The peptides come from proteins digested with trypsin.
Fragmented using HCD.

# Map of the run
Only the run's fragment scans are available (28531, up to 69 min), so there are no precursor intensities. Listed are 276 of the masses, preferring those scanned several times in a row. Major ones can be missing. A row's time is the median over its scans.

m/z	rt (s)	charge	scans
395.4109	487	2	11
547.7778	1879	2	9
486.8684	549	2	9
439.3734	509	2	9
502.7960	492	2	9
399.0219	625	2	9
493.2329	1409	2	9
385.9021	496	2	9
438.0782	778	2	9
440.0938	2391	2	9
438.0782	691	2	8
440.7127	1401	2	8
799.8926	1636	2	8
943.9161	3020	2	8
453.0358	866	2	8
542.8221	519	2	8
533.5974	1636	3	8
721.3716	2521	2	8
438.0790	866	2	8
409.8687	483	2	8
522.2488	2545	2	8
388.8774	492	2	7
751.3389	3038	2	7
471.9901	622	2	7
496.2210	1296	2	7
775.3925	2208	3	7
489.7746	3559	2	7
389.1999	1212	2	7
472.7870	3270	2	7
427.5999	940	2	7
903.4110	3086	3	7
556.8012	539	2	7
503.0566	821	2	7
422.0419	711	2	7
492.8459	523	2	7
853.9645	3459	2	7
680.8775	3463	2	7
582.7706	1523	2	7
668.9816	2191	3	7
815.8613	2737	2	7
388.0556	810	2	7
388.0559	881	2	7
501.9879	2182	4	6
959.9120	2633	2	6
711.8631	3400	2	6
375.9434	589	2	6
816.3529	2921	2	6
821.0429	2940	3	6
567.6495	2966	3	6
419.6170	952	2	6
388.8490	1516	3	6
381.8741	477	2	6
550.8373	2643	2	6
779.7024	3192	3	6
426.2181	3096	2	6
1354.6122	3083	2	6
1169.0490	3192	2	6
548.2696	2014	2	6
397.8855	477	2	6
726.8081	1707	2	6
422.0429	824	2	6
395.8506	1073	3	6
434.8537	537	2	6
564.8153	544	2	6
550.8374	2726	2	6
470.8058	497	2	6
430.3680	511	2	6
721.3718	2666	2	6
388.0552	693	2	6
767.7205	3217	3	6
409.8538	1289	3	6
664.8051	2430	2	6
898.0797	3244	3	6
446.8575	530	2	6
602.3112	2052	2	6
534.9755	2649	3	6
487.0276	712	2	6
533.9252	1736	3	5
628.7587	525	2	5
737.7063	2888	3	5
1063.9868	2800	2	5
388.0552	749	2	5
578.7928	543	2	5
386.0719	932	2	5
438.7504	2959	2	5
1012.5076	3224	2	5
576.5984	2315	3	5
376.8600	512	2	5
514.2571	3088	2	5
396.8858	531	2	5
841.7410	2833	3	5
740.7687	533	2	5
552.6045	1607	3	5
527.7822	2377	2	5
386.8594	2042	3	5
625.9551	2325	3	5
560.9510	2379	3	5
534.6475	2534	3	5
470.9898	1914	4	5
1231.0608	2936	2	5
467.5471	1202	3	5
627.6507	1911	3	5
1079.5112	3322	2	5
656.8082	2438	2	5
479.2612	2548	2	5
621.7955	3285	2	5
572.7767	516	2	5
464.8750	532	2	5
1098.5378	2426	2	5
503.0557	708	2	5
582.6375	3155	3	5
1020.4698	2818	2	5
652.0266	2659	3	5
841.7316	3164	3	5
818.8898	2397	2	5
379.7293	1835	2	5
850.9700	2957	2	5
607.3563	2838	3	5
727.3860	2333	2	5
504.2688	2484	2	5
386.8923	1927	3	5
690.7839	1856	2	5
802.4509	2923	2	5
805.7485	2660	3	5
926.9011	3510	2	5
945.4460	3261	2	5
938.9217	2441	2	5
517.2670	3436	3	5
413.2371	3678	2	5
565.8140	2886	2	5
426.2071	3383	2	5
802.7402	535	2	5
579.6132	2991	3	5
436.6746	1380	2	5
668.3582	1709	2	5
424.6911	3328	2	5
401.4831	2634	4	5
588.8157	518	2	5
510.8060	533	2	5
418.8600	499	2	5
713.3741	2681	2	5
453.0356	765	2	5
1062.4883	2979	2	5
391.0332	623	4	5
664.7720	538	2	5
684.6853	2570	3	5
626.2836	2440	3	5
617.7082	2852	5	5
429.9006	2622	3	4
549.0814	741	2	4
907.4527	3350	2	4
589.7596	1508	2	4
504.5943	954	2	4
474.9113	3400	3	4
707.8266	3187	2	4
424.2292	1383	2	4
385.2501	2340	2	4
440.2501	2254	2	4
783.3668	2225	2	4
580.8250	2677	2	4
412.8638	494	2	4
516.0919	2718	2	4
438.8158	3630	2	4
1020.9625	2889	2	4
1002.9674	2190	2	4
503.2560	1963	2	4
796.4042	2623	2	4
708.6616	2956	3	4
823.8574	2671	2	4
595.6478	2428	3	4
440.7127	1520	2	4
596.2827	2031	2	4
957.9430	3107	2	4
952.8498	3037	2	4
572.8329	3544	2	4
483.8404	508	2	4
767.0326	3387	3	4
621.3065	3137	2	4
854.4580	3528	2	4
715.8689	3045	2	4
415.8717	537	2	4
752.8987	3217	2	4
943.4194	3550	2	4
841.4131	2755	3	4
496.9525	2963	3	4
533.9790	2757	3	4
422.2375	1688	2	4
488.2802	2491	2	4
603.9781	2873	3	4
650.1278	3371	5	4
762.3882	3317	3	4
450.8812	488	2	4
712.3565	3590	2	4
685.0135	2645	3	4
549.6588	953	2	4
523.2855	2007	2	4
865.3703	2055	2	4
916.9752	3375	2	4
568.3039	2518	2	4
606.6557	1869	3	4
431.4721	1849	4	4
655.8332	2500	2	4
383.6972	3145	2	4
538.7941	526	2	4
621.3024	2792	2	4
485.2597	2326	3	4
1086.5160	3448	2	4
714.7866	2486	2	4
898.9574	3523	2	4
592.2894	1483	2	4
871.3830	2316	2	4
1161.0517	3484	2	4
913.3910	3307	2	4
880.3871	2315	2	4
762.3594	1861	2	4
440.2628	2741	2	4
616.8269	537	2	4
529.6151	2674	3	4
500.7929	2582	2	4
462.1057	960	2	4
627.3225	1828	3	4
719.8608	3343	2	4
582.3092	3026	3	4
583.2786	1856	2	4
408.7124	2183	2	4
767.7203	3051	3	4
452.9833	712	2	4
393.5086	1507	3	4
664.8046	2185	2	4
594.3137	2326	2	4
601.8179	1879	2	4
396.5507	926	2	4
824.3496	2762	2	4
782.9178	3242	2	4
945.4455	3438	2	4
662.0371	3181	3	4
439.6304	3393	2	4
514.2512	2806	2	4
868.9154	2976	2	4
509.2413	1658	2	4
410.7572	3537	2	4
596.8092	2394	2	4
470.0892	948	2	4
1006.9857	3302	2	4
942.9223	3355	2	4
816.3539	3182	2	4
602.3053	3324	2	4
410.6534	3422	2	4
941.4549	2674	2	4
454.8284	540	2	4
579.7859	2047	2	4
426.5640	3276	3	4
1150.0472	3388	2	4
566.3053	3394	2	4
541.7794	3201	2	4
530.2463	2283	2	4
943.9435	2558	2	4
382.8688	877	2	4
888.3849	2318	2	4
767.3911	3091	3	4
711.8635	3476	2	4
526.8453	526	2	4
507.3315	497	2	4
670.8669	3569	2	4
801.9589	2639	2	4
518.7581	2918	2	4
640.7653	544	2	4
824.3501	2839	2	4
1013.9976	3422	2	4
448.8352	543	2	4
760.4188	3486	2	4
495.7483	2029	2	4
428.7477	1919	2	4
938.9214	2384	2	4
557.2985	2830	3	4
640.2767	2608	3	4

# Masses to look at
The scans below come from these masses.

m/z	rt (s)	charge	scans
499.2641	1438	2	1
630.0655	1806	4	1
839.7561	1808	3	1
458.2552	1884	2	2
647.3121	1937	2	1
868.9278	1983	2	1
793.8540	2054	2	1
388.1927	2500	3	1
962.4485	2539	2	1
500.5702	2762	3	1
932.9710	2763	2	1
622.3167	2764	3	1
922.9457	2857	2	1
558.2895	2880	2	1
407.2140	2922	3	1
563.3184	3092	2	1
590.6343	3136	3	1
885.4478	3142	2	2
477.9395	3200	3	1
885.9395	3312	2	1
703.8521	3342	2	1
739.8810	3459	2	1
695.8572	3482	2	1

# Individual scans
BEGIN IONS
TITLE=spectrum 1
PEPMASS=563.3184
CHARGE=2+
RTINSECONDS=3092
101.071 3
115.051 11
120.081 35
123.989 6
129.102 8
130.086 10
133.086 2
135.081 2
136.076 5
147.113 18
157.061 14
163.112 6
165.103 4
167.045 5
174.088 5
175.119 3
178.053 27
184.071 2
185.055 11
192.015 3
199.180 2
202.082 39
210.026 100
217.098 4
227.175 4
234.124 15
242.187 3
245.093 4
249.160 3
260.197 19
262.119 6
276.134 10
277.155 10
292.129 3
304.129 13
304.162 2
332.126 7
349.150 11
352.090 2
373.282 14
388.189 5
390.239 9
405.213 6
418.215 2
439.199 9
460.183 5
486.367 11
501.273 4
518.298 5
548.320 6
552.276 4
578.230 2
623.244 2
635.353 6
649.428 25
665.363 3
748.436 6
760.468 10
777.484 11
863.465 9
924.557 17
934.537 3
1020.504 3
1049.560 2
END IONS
Identified fragments: y1 +K at 147.113; y2 +L at 260.197; y3 +L at 373.282; y4 +L at 486.367; y5 +Y at 649.428; y6 +Q at 777.484; y7 +F at 924.557; b2 +SN at 202.082; b3 +F at 349.150; y1-H2O at 129.102; y1-NH3 at 130.086; y2-H2O at 242.187; y6-NH3 at 760.468; b2-H2O at 184.071; b2-NH3 at 185.055; b3-NH3 at 332.126; b4-NH3 at 460.183; b5-NH3 at 623.244; a2 at 174.088; internal-LL-CO at 199.180; internal-LL at 227.175; internal-NF-CO at 234.124; internal-YL-CO at 249.160; internal-NF at 262.119; internal-FQ at 276.134; internal-YL at 277.155; internal-QY at 292.129; internal-YLL at 390.239; internal-QYL at 405.213; internal-FQY at 439.199; internal-QYLL at 518.298; imm(Q) at 101.071; imm(F) at 120.081; imm(Y) at 136.076
Hits:
  SNFQYLLLK	0.99

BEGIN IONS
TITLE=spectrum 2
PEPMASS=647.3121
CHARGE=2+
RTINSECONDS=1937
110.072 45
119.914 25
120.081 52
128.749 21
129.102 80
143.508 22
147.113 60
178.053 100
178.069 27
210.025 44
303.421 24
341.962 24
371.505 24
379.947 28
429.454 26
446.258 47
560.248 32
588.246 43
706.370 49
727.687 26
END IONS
Identified fragments: none made
Hits: not identified

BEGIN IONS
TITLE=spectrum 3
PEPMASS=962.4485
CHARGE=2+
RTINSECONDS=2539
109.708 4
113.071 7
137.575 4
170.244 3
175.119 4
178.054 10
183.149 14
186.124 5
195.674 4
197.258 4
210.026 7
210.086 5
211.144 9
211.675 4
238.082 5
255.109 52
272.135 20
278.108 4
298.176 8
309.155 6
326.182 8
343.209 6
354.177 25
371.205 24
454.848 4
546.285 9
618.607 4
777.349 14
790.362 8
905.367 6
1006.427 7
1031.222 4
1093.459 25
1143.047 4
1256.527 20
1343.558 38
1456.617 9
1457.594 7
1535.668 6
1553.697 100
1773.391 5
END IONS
Identified fragments: y1 +R at 175.119; y4 +EIE at 546.285; y6 +ED at 790.362; y7 +D at 905.367; y8 +T at 1006.427; y9 +S at 1093.459; y10 +Y at 1256.527; y11 +S at 1343.558; y12 +I at 1456.617; y13 +P at 1553.697; y13^2 at 777.349; b2 +RN[Deamidated] at 272.135; b3 +V at 371.205; y13-H2O at 1535.668; b2-NH3 at 255.109; b3-NH3 at 354.177; a3 at 343.209; internal-PI-CO at 183.149; internal-PI at 211.144; internal-PIS at 298.176
Hits:
  RN[Deamidated]VPISYSTDEDEIER	0.90

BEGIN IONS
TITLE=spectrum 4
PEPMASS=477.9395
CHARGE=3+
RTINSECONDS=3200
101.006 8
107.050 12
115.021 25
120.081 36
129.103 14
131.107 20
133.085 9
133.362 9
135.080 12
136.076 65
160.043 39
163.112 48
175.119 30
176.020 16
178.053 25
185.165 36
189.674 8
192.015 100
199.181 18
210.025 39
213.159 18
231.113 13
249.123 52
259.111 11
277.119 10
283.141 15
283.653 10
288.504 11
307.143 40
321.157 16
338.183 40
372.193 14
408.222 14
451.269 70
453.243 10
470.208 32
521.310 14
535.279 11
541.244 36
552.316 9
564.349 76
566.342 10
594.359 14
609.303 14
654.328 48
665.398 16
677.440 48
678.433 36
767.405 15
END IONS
Identified fragments: y2 +C[Carbamidomethyl]K at 307.143; y3 +Y at 470.208; y4 +A at 541.244; y5 +L at 654.328; y6 +I at 767.405; b2 +VI at 213.159; b6 at 594.359; b7 +A at 665.398; y1-H2O at 129.103; a2 at 185.165; internal-PNA at 283.141; imm(Y) at 136.076
Hits:
  VILGPNAILAYC[Carbamidomethyl]K	0.99

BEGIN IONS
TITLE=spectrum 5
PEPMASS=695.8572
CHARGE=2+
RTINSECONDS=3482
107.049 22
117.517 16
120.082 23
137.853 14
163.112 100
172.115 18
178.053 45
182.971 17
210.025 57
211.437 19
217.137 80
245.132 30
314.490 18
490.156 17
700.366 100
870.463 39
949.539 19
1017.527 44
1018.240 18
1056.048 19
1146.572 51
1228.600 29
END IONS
Identified fragments: y6 at 700.366; y8 +GL at 870.463; y9 +F at 1017.527; y10 +E at 1146.572; b2 +MI at 245.132; a2 at 217.137; imm(F) at 120.082
Hits:
  MIEFGLPGLEER	0.90

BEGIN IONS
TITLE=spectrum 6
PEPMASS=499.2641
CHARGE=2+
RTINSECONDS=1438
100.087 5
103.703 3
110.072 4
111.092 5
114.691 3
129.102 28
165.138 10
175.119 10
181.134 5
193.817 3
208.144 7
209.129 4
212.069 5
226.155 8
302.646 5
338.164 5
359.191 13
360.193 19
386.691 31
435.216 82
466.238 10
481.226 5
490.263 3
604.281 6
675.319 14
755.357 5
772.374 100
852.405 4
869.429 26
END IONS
Identified fragments: y1 +R at 175.119; y4 +HYE at 604.281; y4^2 at 302.646; y5 +A at 675.319; y5^2 at 338.164; y6 +P at 772.374; y6^2 at 386.691; y7 +P at 869.429; y7^2 at 435.216; b2 +KP at 226.155; y7-NH3 at 852.405; b2-H2O at 208.144; b2-NH3 at 209.129; precursor-H2O^2 at 490.263; imm(H) at 110.072
Hits:
  KPPAHYER	0.99

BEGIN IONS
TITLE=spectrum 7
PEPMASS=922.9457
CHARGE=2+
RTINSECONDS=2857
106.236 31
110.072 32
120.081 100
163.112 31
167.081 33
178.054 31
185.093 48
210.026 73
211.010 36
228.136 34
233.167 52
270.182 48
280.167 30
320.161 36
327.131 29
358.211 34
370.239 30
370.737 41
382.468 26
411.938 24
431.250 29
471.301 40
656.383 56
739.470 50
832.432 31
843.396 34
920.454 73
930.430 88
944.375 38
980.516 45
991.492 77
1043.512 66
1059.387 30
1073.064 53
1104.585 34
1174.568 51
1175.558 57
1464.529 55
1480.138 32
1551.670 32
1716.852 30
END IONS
Identified fragments: y3 +NPK at 358.211; y4 +L at 471.301; y7 +PDC[Carbamidomethyl] at 843.396; y8 +S at 930.430; y9 +L at 1043.512; y10 +M at 1174.568; b2 +IN at 228.136
Hits:
  INNETVMLSPDC[Carbamidomethyl]LNPK	0.90

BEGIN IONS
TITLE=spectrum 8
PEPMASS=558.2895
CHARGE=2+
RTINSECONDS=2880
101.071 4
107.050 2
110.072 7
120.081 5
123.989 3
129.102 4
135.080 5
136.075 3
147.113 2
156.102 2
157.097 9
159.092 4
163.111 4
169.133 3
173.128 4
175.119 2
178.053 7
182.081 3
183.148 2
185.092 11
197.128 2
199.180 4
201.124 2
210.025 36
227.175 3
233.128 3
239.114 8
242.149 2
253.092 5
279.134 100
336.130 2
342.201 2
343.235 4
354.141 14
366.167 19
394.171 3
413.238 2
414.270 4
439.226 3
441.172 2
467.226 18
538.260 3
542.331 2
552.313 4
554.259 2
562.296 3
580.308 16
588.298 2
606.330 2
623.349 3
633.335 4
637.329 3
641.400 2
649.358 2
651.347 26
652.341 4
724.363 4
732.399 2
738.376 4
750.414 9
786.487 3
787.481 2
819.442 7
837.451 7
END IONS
Identified fragments: y1 +Y at 182.081; y2 +P at 279.134; y3 +S at 366.167; y6 +LAV at 649.358; b2 +TH at 239.114; b3 +D at 354.141; b4 +L at 467.226; b5 +L at 580.308; b6 +A at 651.347; b7 +V at 750.414; b8 +S at 837.451; b3-H2O at 336.130; b5-H2O at 562.296; b6-H2O at 633.335; b7-H2O at 732.399; b8-H2O at 819.442; a5 at 552.313; a6 at 623.349; internal-SP-CO at 157.097; internal-SP at 185.092; internal-LL-CO at 199.180; internal-LL at 227.175; internal-HD at 253.092; internal-DLL at 342.201; internal-DLLA at 413.238; imm(H) at 110.072; imm(Y) at 136.075
Hits:
  THDLLAVSPY	0.99

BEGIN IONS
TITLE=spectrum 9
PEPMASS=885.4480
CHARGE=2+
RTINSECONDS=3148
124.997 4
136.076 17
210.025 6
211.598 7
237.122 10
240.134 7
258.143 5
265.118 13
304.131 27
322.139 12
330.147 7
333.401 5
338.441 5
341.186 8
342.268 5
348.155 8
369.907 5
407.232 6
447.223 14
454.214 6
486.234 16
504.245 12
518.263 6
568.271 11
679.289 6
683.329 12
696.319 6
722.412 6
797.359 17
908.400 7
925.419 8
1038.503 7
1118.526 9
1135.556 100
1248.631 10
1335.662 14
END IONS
Identified fragments: y3 +FC[Carbamidomethyl]K at 454.214; y5 +QN at 696.319; y6 +T at 797.359; y7 +Q at 925.419; y8 +I at 1038.503; y9 +P at 1135.556; y9^2 at 568.271; y10 +L at 1248.631; y11 +S at 1335.662; b2 +YT at 265.118; b3 +G at 322.139; y5-NH3 at 679.289; y7-NH3 at 908.400; y9-NH3 at 1118.526; b3-H2O at 304.131; b5-H2O at 504.245; a2 at 237.122; internal-GLS-H2O at 240.134; internal-GLS at 258.143; imm(Y) at 136.076
Hits:
  YTGLSLPIQTQNFC[Carbamidomethyl]K	0.99

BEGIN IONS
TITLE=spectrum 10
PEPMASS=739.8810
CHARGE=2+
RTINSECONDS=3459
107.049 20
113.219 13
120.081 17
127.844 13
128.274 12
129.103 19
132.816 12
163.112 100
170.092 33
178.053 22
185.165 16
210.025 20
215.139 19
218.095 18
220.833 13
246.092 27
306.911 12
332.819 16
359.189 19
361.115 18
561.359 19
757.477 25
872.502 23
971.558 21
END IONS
Identified fragments: y5 at 561.359; y7 +PV at 757.477; y8 +D at 872.502; b2 +NM at 246.092; b3 +D at 361.115; y1-H2O at 129.103; a2 at 218.095; imm(F) at 120.081
Hits:
  NMDFVDPVSITLK	0.90

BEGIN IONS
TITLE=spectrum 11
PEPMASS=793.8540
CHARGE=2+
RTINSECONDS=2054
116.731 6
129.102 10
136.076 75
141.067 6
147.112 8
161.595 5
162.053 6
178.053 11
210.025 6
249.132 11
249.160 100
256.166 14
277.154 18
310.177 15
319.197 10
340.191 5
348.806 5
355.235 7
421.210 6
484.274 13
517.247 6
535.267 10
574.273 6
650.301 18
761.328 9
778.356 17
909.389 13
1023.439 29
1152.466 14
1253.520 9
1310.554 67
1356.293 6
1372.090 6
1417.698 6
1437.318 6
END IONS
Identified fragments: y1 +K at 147.112; y3 +TA at 319.197; y5 +SE at 535.267; y6 +D at 650.301; y7 +Q at 778.356; y8 +M at 909.389; y9 +N at 1023.439; y10 +E at 1152.466; y11 +T at 1253.520; y12 +G at 1310.554; b2 +YI at 277.154; y1-H2O at 129.102; y7-NH3 at 761.328; a2 at 249.160; imm(Y) at 136.076
Hits:
  YIGTENMQDSETAK	0.99

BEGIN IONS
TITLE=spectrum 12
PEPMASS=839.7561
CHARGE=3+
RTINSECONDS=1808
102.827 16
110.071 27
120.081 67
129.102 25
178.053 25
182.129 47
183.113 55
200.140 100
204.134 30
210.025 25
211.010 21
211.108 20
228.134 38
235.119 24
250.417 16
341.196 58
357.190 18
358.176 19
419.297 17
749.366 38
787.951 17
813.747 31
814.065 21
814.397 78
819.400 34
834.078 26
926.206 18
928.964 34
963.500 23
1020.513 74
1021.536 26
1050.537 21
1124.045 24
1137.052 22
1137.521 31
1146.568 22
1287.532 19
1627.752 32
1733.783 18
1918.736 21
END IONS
Identified fragments: y2 +GK at 204.134; y3 +H at 341.196; y7 at 749.366; y9 +TI at 963.500; y10 +G at 1020.513; y15 at 1627.752; y15^2 at 814.397; y17^2 +TK at 928.964; b2 +QV at 228.134; y1-H2O at 129.102; b2-NH3 at 211.108; b3-H2O at 357.190; b3-NH3 at 358.176; b14-NH3^2 at 819.400; a2 at 200.140; internal-PH at 235.119; imm(H) at 110.071; imm(F) at 120.081
Hits:
  QVFERTKPHC[Carbamidomethyl]NVGTIGHVDHGK as its M+1 isotope	0.90

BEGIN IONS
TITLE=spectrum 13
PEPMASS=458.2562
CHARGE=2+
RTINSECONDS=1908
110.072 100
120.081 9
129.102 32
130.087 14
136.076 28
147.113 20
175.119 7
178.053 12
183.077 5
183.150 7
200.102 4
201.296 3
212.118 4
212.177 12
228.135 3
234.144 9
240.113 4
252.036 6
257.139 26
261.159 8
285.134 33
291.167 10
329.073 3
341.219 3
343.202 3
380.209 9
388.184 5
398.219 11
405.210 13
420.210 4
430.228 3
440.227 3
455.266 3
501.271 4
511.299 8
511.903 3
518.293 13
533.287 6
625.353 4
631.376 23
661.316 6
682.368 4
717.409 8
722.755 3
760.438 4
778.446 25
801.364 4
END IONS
Identified fragments: y1 +K at 147.113; y2 +S at 234.144; y3 +G at 291.167; y4 +N at 405.210; y5 +L at 518.293; y6 +I at 631.376; y7 +F at 778.446; b2 +HF at 285.134; b3 +I at 398.219; b4 +L at 511.299; b6 +NG at 682.368; y1-H2O at 129.102; y1-NH3 at 130.087; y4-NH3 at 388.184; y5-NH3 at 501.271; y7-H2O at 760.438; b3-H2O at 380.209; a2 at 257.139; internal-LN at 228.135; internal-FI at 261.159; internal-ILN at 341.219; imm(H) at 110.072; imm(F) at 120.081
Hits:
  HFILNGSK	0.99

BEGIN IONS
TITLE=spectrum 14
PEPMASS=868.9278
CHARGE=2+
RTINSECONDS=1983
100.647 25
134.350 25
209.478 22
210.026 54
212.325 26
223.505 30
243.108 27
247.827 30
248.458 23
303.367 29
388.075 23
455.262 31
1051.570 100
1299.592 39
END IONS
Identified fragments: y4 at 455.262; y10 at 1051.570; b2 +NQ at 243.108
Hits:
  NQENEAPVTPTTPNPK	0.60

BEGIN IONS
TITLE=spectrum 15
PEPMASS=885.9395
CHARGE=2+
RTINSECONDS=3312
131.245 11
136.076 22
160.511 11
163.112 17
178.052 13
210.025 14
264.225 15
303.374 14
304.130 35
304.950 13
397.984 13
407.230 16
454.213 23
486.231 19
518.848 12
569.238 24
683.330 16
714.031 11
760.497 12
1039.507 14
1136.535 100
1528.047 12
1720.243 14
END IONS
Against scan 9, the neutral mass is about 0.98 Da heavier. Recurring here: that scan's y3. Shifted by that mass: scan 9's y8 to 1039.507, y9 to 1136.535.
Identified fragments: y3 +FC[Carbamidomethyl]K at 454.213; y4 +N[Deamidated] at 569.238; y8 at 1039.507; y9 +P at 1136.535; b3-H2O at 304.130; imm(Y) at 136.076
Hits:
  YTGLSLPIQTQN[Deamidated]FC[Carbamidomethyl]K	0.85

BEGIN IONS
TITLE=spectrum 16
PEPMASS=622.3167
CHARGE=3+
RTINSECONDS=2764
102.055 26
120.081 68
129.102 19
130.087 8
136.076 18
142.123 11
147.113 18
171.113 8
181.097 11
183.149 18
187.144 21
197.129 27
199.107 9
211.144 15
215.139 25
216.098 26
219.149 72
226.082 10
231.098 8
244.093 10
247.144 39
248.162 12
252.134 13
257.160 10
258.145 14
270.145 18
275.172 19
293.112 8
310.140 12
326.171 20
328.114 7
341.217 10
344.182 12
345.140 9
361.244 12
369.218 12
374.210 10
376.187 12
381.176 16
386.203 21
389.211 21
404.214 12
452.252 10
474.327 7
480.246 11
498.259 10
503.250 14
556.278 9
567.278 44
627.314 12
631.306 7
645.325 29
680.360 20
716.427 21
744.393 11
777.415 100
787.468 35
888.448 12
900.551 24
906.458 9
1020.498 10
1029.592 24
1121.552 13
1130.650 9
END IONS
Identified fragments: y1 +K at 147.113; y2 +Q at 275.172; y3 +E at 404.214; y4 +Y at 567.278; y5 +L at 680.360; y6 +P at 777.415; y6^2 at 389.211; y7 +E at 906.458; y8 +N at 1020.498; y9 +T at 1121.552; b2 +FV at 247.144; b3 +E at 376.187; b6 +PTA at 645.325; b7 +V at 744.393; y1-H2O at 129.102; y1-NH3 at 130.087; y2-H2O at 257.160; y2-NH3 at 258.145; y3-H2O at 386.203; y7-H2O at 888.448; b5-H2O at 556.278; b6-H2O at 627.314; a2 at 219.149; internal-AV at 171.113; internal-PT-H2O at 181.097; internal-PL-CO at 183.149; internal-PT at 199.107; internal-PL at 211.144; internal-TN at 216.098; internal-NE-H2O at 226.082; internal-NE at 244.093; internal-PTA-H2O at 252.134; internal-PTA at 270.145; internal-YE at 293.112; internal-VEP at 326.171; internal-TNE at 345.140; internal-PLY at 374.210; internal-EPLY at 503.250; internal-PLYEQ at 631.306; imm(E) at 102.055; imm(F) at 120.081; imm(Y) at 136.076
Hits:
  FVEPTAVTNEPLYEQK	0.99

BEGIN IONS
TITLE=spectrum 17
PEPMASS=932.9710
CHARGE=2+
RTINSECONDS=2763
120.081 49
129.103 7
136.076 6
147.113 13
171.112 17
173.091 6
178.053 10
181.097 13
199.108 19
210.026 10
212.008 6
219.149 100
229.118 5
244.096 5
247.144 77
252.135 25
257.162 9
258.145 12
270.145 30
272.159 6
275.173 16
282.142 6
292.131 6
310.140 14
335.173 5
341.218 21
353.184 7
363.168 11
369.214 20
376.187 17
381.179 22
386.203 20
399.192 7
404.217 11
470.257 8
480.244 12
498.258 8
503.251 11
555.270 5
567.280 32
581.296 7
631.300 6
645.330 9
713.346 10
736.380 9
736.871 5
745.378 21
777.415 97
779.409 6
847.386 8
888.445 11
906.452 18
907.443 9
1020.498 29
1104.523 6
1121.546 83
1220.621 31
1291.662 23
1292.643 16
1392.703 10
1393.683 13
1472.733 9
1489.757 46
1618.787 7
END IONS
The same neutral mass as scan 16, in a different charge state and at about the same time. Shared peaks include scan 16's y1, y2, y3, y4, y6, y7, y8 and y9.
Identified fragments: y1 +K at 147.113; y2 +Q at 275.173; y3 +E at 404.217; y4 +Y at 567.280; y6 +PL at 777.415; y7 +E at 906.452; y8 +N at 1020.498; y9 +T at 1121.546; y10 +V at 1220.621; y11 +A at 1291.662; y12 +T at 1392.703; y13 +P at 1489.757; y13^2 at 745.378; y14 +E at 1618.787; b2 +FV at 247.144; b3 +E at 376.187; b6 +PTA at 645.330; y1-H2O at 129.103; y2-H2O at 257.162; y2-NH3 at 258.145; y3-H2O at 386.203; y7-H2O at 888.445; y9-NH3 at 1104.523; y13-NH3 at 1472.733; y13-H2O^2 at 736.380; y13-NH3^2 at 736.871; a2 at 219.149; internal-AV at 171.112; internal-TA at 173.091; internal-PT-H2O at 181.097; internal-PT at 199.108; internal-VE at 229.118; internal-PTA-H2O at 252.135; internal-PTA at 270.145; internal-TAV at 272.159; internal-PTAV at 369.214; internal-PTAVT at 470.257; internal-EPLY at 503.251; imm(F) at 120.081; imm(Y) at 136.076
Hits:
  FVEPTAVTNEPLYEQK	0.99

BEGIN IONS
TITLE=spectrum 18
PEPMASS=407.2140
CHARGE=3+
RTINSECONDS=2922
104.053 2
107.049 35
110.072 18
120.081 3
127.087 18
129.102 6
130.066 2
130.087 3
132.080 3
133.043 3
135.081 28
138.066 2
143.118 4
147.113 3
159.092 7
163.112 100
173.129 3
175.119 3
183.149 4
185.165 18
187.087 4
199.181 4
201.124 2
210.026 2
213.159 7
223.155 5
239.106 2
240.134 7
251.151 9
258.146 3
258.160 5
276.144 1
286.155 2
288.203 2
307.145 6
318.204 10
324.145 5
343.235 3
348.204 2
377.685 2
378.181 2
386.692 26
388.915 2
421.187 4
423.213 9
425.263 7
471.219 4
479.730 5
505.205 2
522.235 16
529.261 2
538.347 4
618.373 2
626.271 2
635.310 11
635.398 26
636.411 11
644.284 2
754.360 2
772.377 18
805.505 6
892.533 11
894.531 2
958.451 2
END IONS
Identified fragments: none made
Hits: no reliable match
Some peaks fit a peptide that may have been co-isolated: VLISGLPLHIR, 3+, precursor 406.59. Ions: y1 at 175.119; b2 at 213.159; y2 at 288.203; y3 at 425.263; y4 at 538.347; y5 at 635.398; y7 at 805.505; y8 at 892.533

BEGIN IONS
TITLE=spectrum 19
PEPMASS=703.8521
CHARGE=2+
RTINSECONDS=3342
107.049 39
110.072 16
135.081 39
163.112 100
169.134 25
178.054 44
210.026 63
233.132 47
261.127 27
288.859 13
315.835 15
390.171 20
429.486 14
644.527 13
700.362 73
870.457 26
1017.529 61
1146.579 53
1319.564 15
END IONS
Against scan 5, this peptide measures about 15.99 Da heavier. The peaks in common include that scan's y6, y8, y9 and y10. Moved by the same mass: that scan's b2 to 261.127.
Identified fragments: y6 at 700.362; y8 +GL at 870.457; y9 +F at 1017.529; y10 +E at 1146.579; b2 +M[Oxidation]I at 261.127; b3 +E at 390.171; a2 at 233.132
Hits:
  M[Oxidation]IEFGLPGLEER	0.90

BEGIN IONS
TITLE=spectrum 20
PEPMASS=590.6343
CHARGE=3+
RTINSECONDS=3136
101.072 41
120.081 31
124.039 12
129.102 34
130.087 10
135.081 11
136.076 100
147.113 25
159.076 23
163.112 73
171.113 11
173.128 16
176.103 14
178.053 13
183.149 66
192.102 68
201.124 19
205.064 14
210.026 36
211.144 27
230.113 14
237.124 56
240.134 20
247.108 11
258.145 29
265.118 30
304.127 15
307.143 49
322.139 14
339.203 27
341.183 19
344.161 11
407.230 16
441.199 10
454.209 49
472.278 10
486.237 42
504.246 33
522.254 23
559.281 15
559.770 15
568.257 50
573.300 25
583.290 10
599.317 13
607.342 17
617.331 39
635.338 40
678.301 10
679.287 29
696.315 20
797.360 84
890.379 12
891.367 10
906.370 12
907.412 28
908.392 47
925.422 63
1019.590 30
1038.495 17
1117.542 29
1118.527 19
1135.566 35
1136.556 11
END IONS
Same neutral mass as scan 9, at another charge and at about the same time. Recurring here: scan 9's b2, b3, y3, y5, y6, y7, y8 and y9.
Identified fragments: y1 +K at 147.113; y2 +C[Carbamidomethyl] at 307.143; y3 +F at 454.209; y4 +N at 568.257; y5 +Q at 696.315; y6 +T at 797.360; y7 +Q at 925.422; y8 +I at 1038.495; y9 +P at 1135.566; b2 +YT at 265.118; b3 +G at 322.139; b5 +LS at 522.254; b6 +L at 635.338; y1-H2O at 129.102; y1-NH3 at 130.087; y5-NH3 at 679.287; y7-H2O at 907.412; y7-NH3 at 908.392; y9-H2O at 1117.542; y9-NH3 at 1118.527; y9-H2O^2 at 559.281; y9-NH3^2 at 559.770; b2-H2O at 247.108; b3-H2O at 304.127; b5-H2O at 504.246; b6-H2O at 617.331; a2 at 237.124; a6 at 607.342; internal-TG at 159.076; internal-GL at 171.113; internal-LS-CO at 173.128; internal-LP-CO at 183.149; internal-LS at 201.124; internal-LP at 211.144; internal-QT at 230.113; internal-GLS-H2O at 240.134; internal-GLS at 258.145; internal-PIQ at 339.203; imm(Q) at 101.072; imm(F) at 120.081; imm(Y) at 136.076
Hits:
  YTGLSLPIQTQNFC[Carbamidomethyl]K	0.99

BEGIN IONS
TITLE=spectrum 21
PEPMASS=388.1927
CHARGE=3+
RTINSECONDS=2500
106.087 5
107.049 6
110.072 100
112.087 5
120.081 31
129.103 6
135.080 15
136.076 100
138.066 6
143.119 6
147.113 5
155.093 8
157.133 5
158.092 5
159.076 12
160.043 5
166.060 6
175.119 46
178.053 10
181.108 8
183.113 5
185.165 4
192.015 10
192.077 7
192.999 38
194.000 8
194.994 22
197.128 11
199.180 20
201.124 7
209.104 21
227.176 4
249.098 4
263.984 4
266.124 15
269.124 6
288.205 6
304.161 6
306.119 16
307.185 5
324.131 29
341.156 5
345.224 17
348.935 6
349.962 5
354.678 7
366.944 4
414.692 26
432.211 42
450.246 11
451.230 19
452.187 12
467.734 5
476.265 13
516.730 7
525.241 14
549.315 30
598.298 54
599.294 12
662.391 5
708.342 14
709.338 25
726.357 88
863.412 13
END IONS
Identified fragments: y1 +R at 175.119; y2 +E at 304.161; y3 +F at 451.230; y4 +F at 598.298; y5 +Q at 726.357; y6 +H at 863.412; y6^2 at 432.211; y7^2 +A at 467.734; y8^2 +D at 525.241; y1-NH3 at 158.092; y5-H2O at 708.342; y5-H2O^2 at 354.678; y8-NH3^2 at 516.730; a2 at 201.124; internal-AH-CO at 181.108; internal-AH at 209.104; internal-HQ at 266.124; internal-DAH at 324.131; internal-DAHQ at 452.187; imm(H) at 110.072; imm(R-NH3) at 112.087; imm(F) at 120.081
Hits:
  IDAHQFFER	0.99

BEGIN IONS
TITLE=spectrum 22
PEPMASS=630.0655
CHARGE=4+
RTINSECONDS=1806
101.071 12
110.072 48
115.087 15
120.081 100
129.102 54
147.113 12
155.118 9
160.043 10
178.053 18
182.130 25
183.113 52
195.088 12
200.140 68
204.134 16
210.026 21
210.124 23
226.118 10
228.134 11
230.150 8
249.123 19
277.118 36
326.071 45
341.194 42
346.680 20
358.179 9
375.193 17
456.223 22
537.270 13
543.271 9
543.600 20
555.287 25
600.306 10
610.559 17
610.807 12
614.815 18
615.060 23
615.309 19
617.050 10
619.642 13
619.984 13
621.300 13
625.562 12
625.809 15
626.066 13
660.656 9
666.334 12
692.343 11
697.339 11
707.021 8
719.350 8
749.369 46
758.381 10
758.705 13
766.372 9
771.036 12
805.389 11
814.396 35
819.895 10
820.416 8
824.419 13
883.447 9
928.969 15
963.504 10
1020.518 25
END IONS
Identified fragments: y1 +K at 147.113; y2 +G at 204.134; y3 +H at 341.194; y4 +D at 456.223; y5 +V at 555.287; y6 +H at 692.343; y6^2 at 346.680; y7 +G at 749.369; y7^2 at 375.193; y9 +TI at 963.504; y10 +G at 1020.518; y13^2 +C[Carbamidomethyl]NV at 697.339; y15^2 +PH at 814.396; y15^3 at 543.271; y17^2 +TK at 928.969; y17^3 at 619.642; b2 +QV at 228.134; y1-H2O at 129.102; y5-H2O at 537.270; y15-H2O^2 at 805.389; b2-H2O at 210.124; b3-NH3 at 358.179; a1 at 101.071; a2 at 200.140; precursor-NH3^4 at 625.562; internal-GH at 195.088; internal-TK at 230.150; internal-FE-CO at 249.123; internal-FE at 277.118; imm(H) at 110.072; imm(F) at 120.081; y15^3+i at 543.600; precursor-NH3^4+i at 625.809
Hits:
  QVFERTKPHC[Carbamidomethyl]NVGTIGHVDHGK as its M+1 isotope	0.55
  QVFERTKPHC[Carbamidomethyl]N[Deamidated]VGTIGHVDHGK	0.20
  Q[Deamidated]VFERTKPHC[Carbamidomethyl]NVGTIGHVDHGK	0.15
Deamidation and a 13C precursor both add about 1 Da.

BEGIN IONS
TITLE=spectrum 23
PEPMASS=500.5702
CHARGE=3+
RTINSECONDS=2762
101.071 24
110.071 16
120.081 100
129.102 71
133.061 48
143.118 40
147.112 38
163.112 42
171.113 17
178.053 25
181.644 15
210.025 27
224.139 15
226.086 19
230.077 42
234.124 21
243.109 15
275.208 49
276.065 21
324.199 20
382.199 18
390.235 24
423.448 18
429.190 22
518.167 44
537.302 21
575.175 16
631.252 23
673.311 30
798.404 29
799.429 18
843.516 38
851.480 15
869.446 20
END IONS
Identified fragments: y1 +K at 147.112; y2 +K at 275.208; y3 +D at 390.235; y4 +F at 537.302; y6 +NF at 798.404; y7 +A at 869.446; b2 +DC[Carbamidomethyl] at 276.065; b4 +QN at 518.167; b5 +I at 631.252; y1-H2O at 129.102; imm(Q) at 101.071; imm(F) at 120.081
Hits:
  DC[Carbamidomethyl]QNIANFFDKK	0.99

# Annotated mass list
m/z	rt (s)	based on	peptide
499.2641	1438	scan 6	KPPAHYER
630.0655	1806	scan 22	QVFERTKPHC[Carbamidomethyl]NVGTIGHVDHGK as its M+1 isotope (uncertain)
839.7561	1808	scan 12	QVFERTKPHC[Carbamidomethyl]NVGTIGHVDHGK as its M+1 isotope
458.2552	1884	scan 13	HFILNGSK
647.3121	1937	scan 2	unlabelled
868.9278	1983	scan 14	NQENEAPVTPTTPNPK (uncertain)
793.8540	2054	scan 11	YIGTENMQDSETAK
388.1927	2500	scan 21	IDAHQFFER
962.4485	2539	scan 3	RN[Deamidated]VPISYSTDEDEIER
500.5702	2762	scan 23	DC[Carbamidomethyl]QNIANFFDKK
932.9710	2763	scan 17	FVEPTAVTNEPLYEQK
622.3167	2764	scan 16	FVEPTAVTNEPLYEQK
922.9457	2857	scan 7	INNETVMLSPDC[Carbamidomethyl]LNPK
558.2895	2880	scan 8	THDLLAVSPY
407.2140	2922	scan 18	unlabelled
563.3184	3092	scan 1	SNFQYLLLK
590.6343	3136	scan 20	YTGLSLPIQTQNFC[Carbamidomethyl]K
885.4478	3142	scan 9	YTGLSLPIQTQNFC[Carbamidomethyl]K
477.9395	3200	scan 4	VILGPNAILAYC[Carbamidomethyl]K
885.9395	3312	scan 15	YTGLSLPIQTQN[Deamidated]FC[Carbamidomethyl]K
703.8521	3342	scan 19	M[Oxidation]IEFGLPGLEER
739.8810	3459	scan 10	NMDFVDPVSITLK
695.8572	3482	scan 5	MIEFGLPGLEER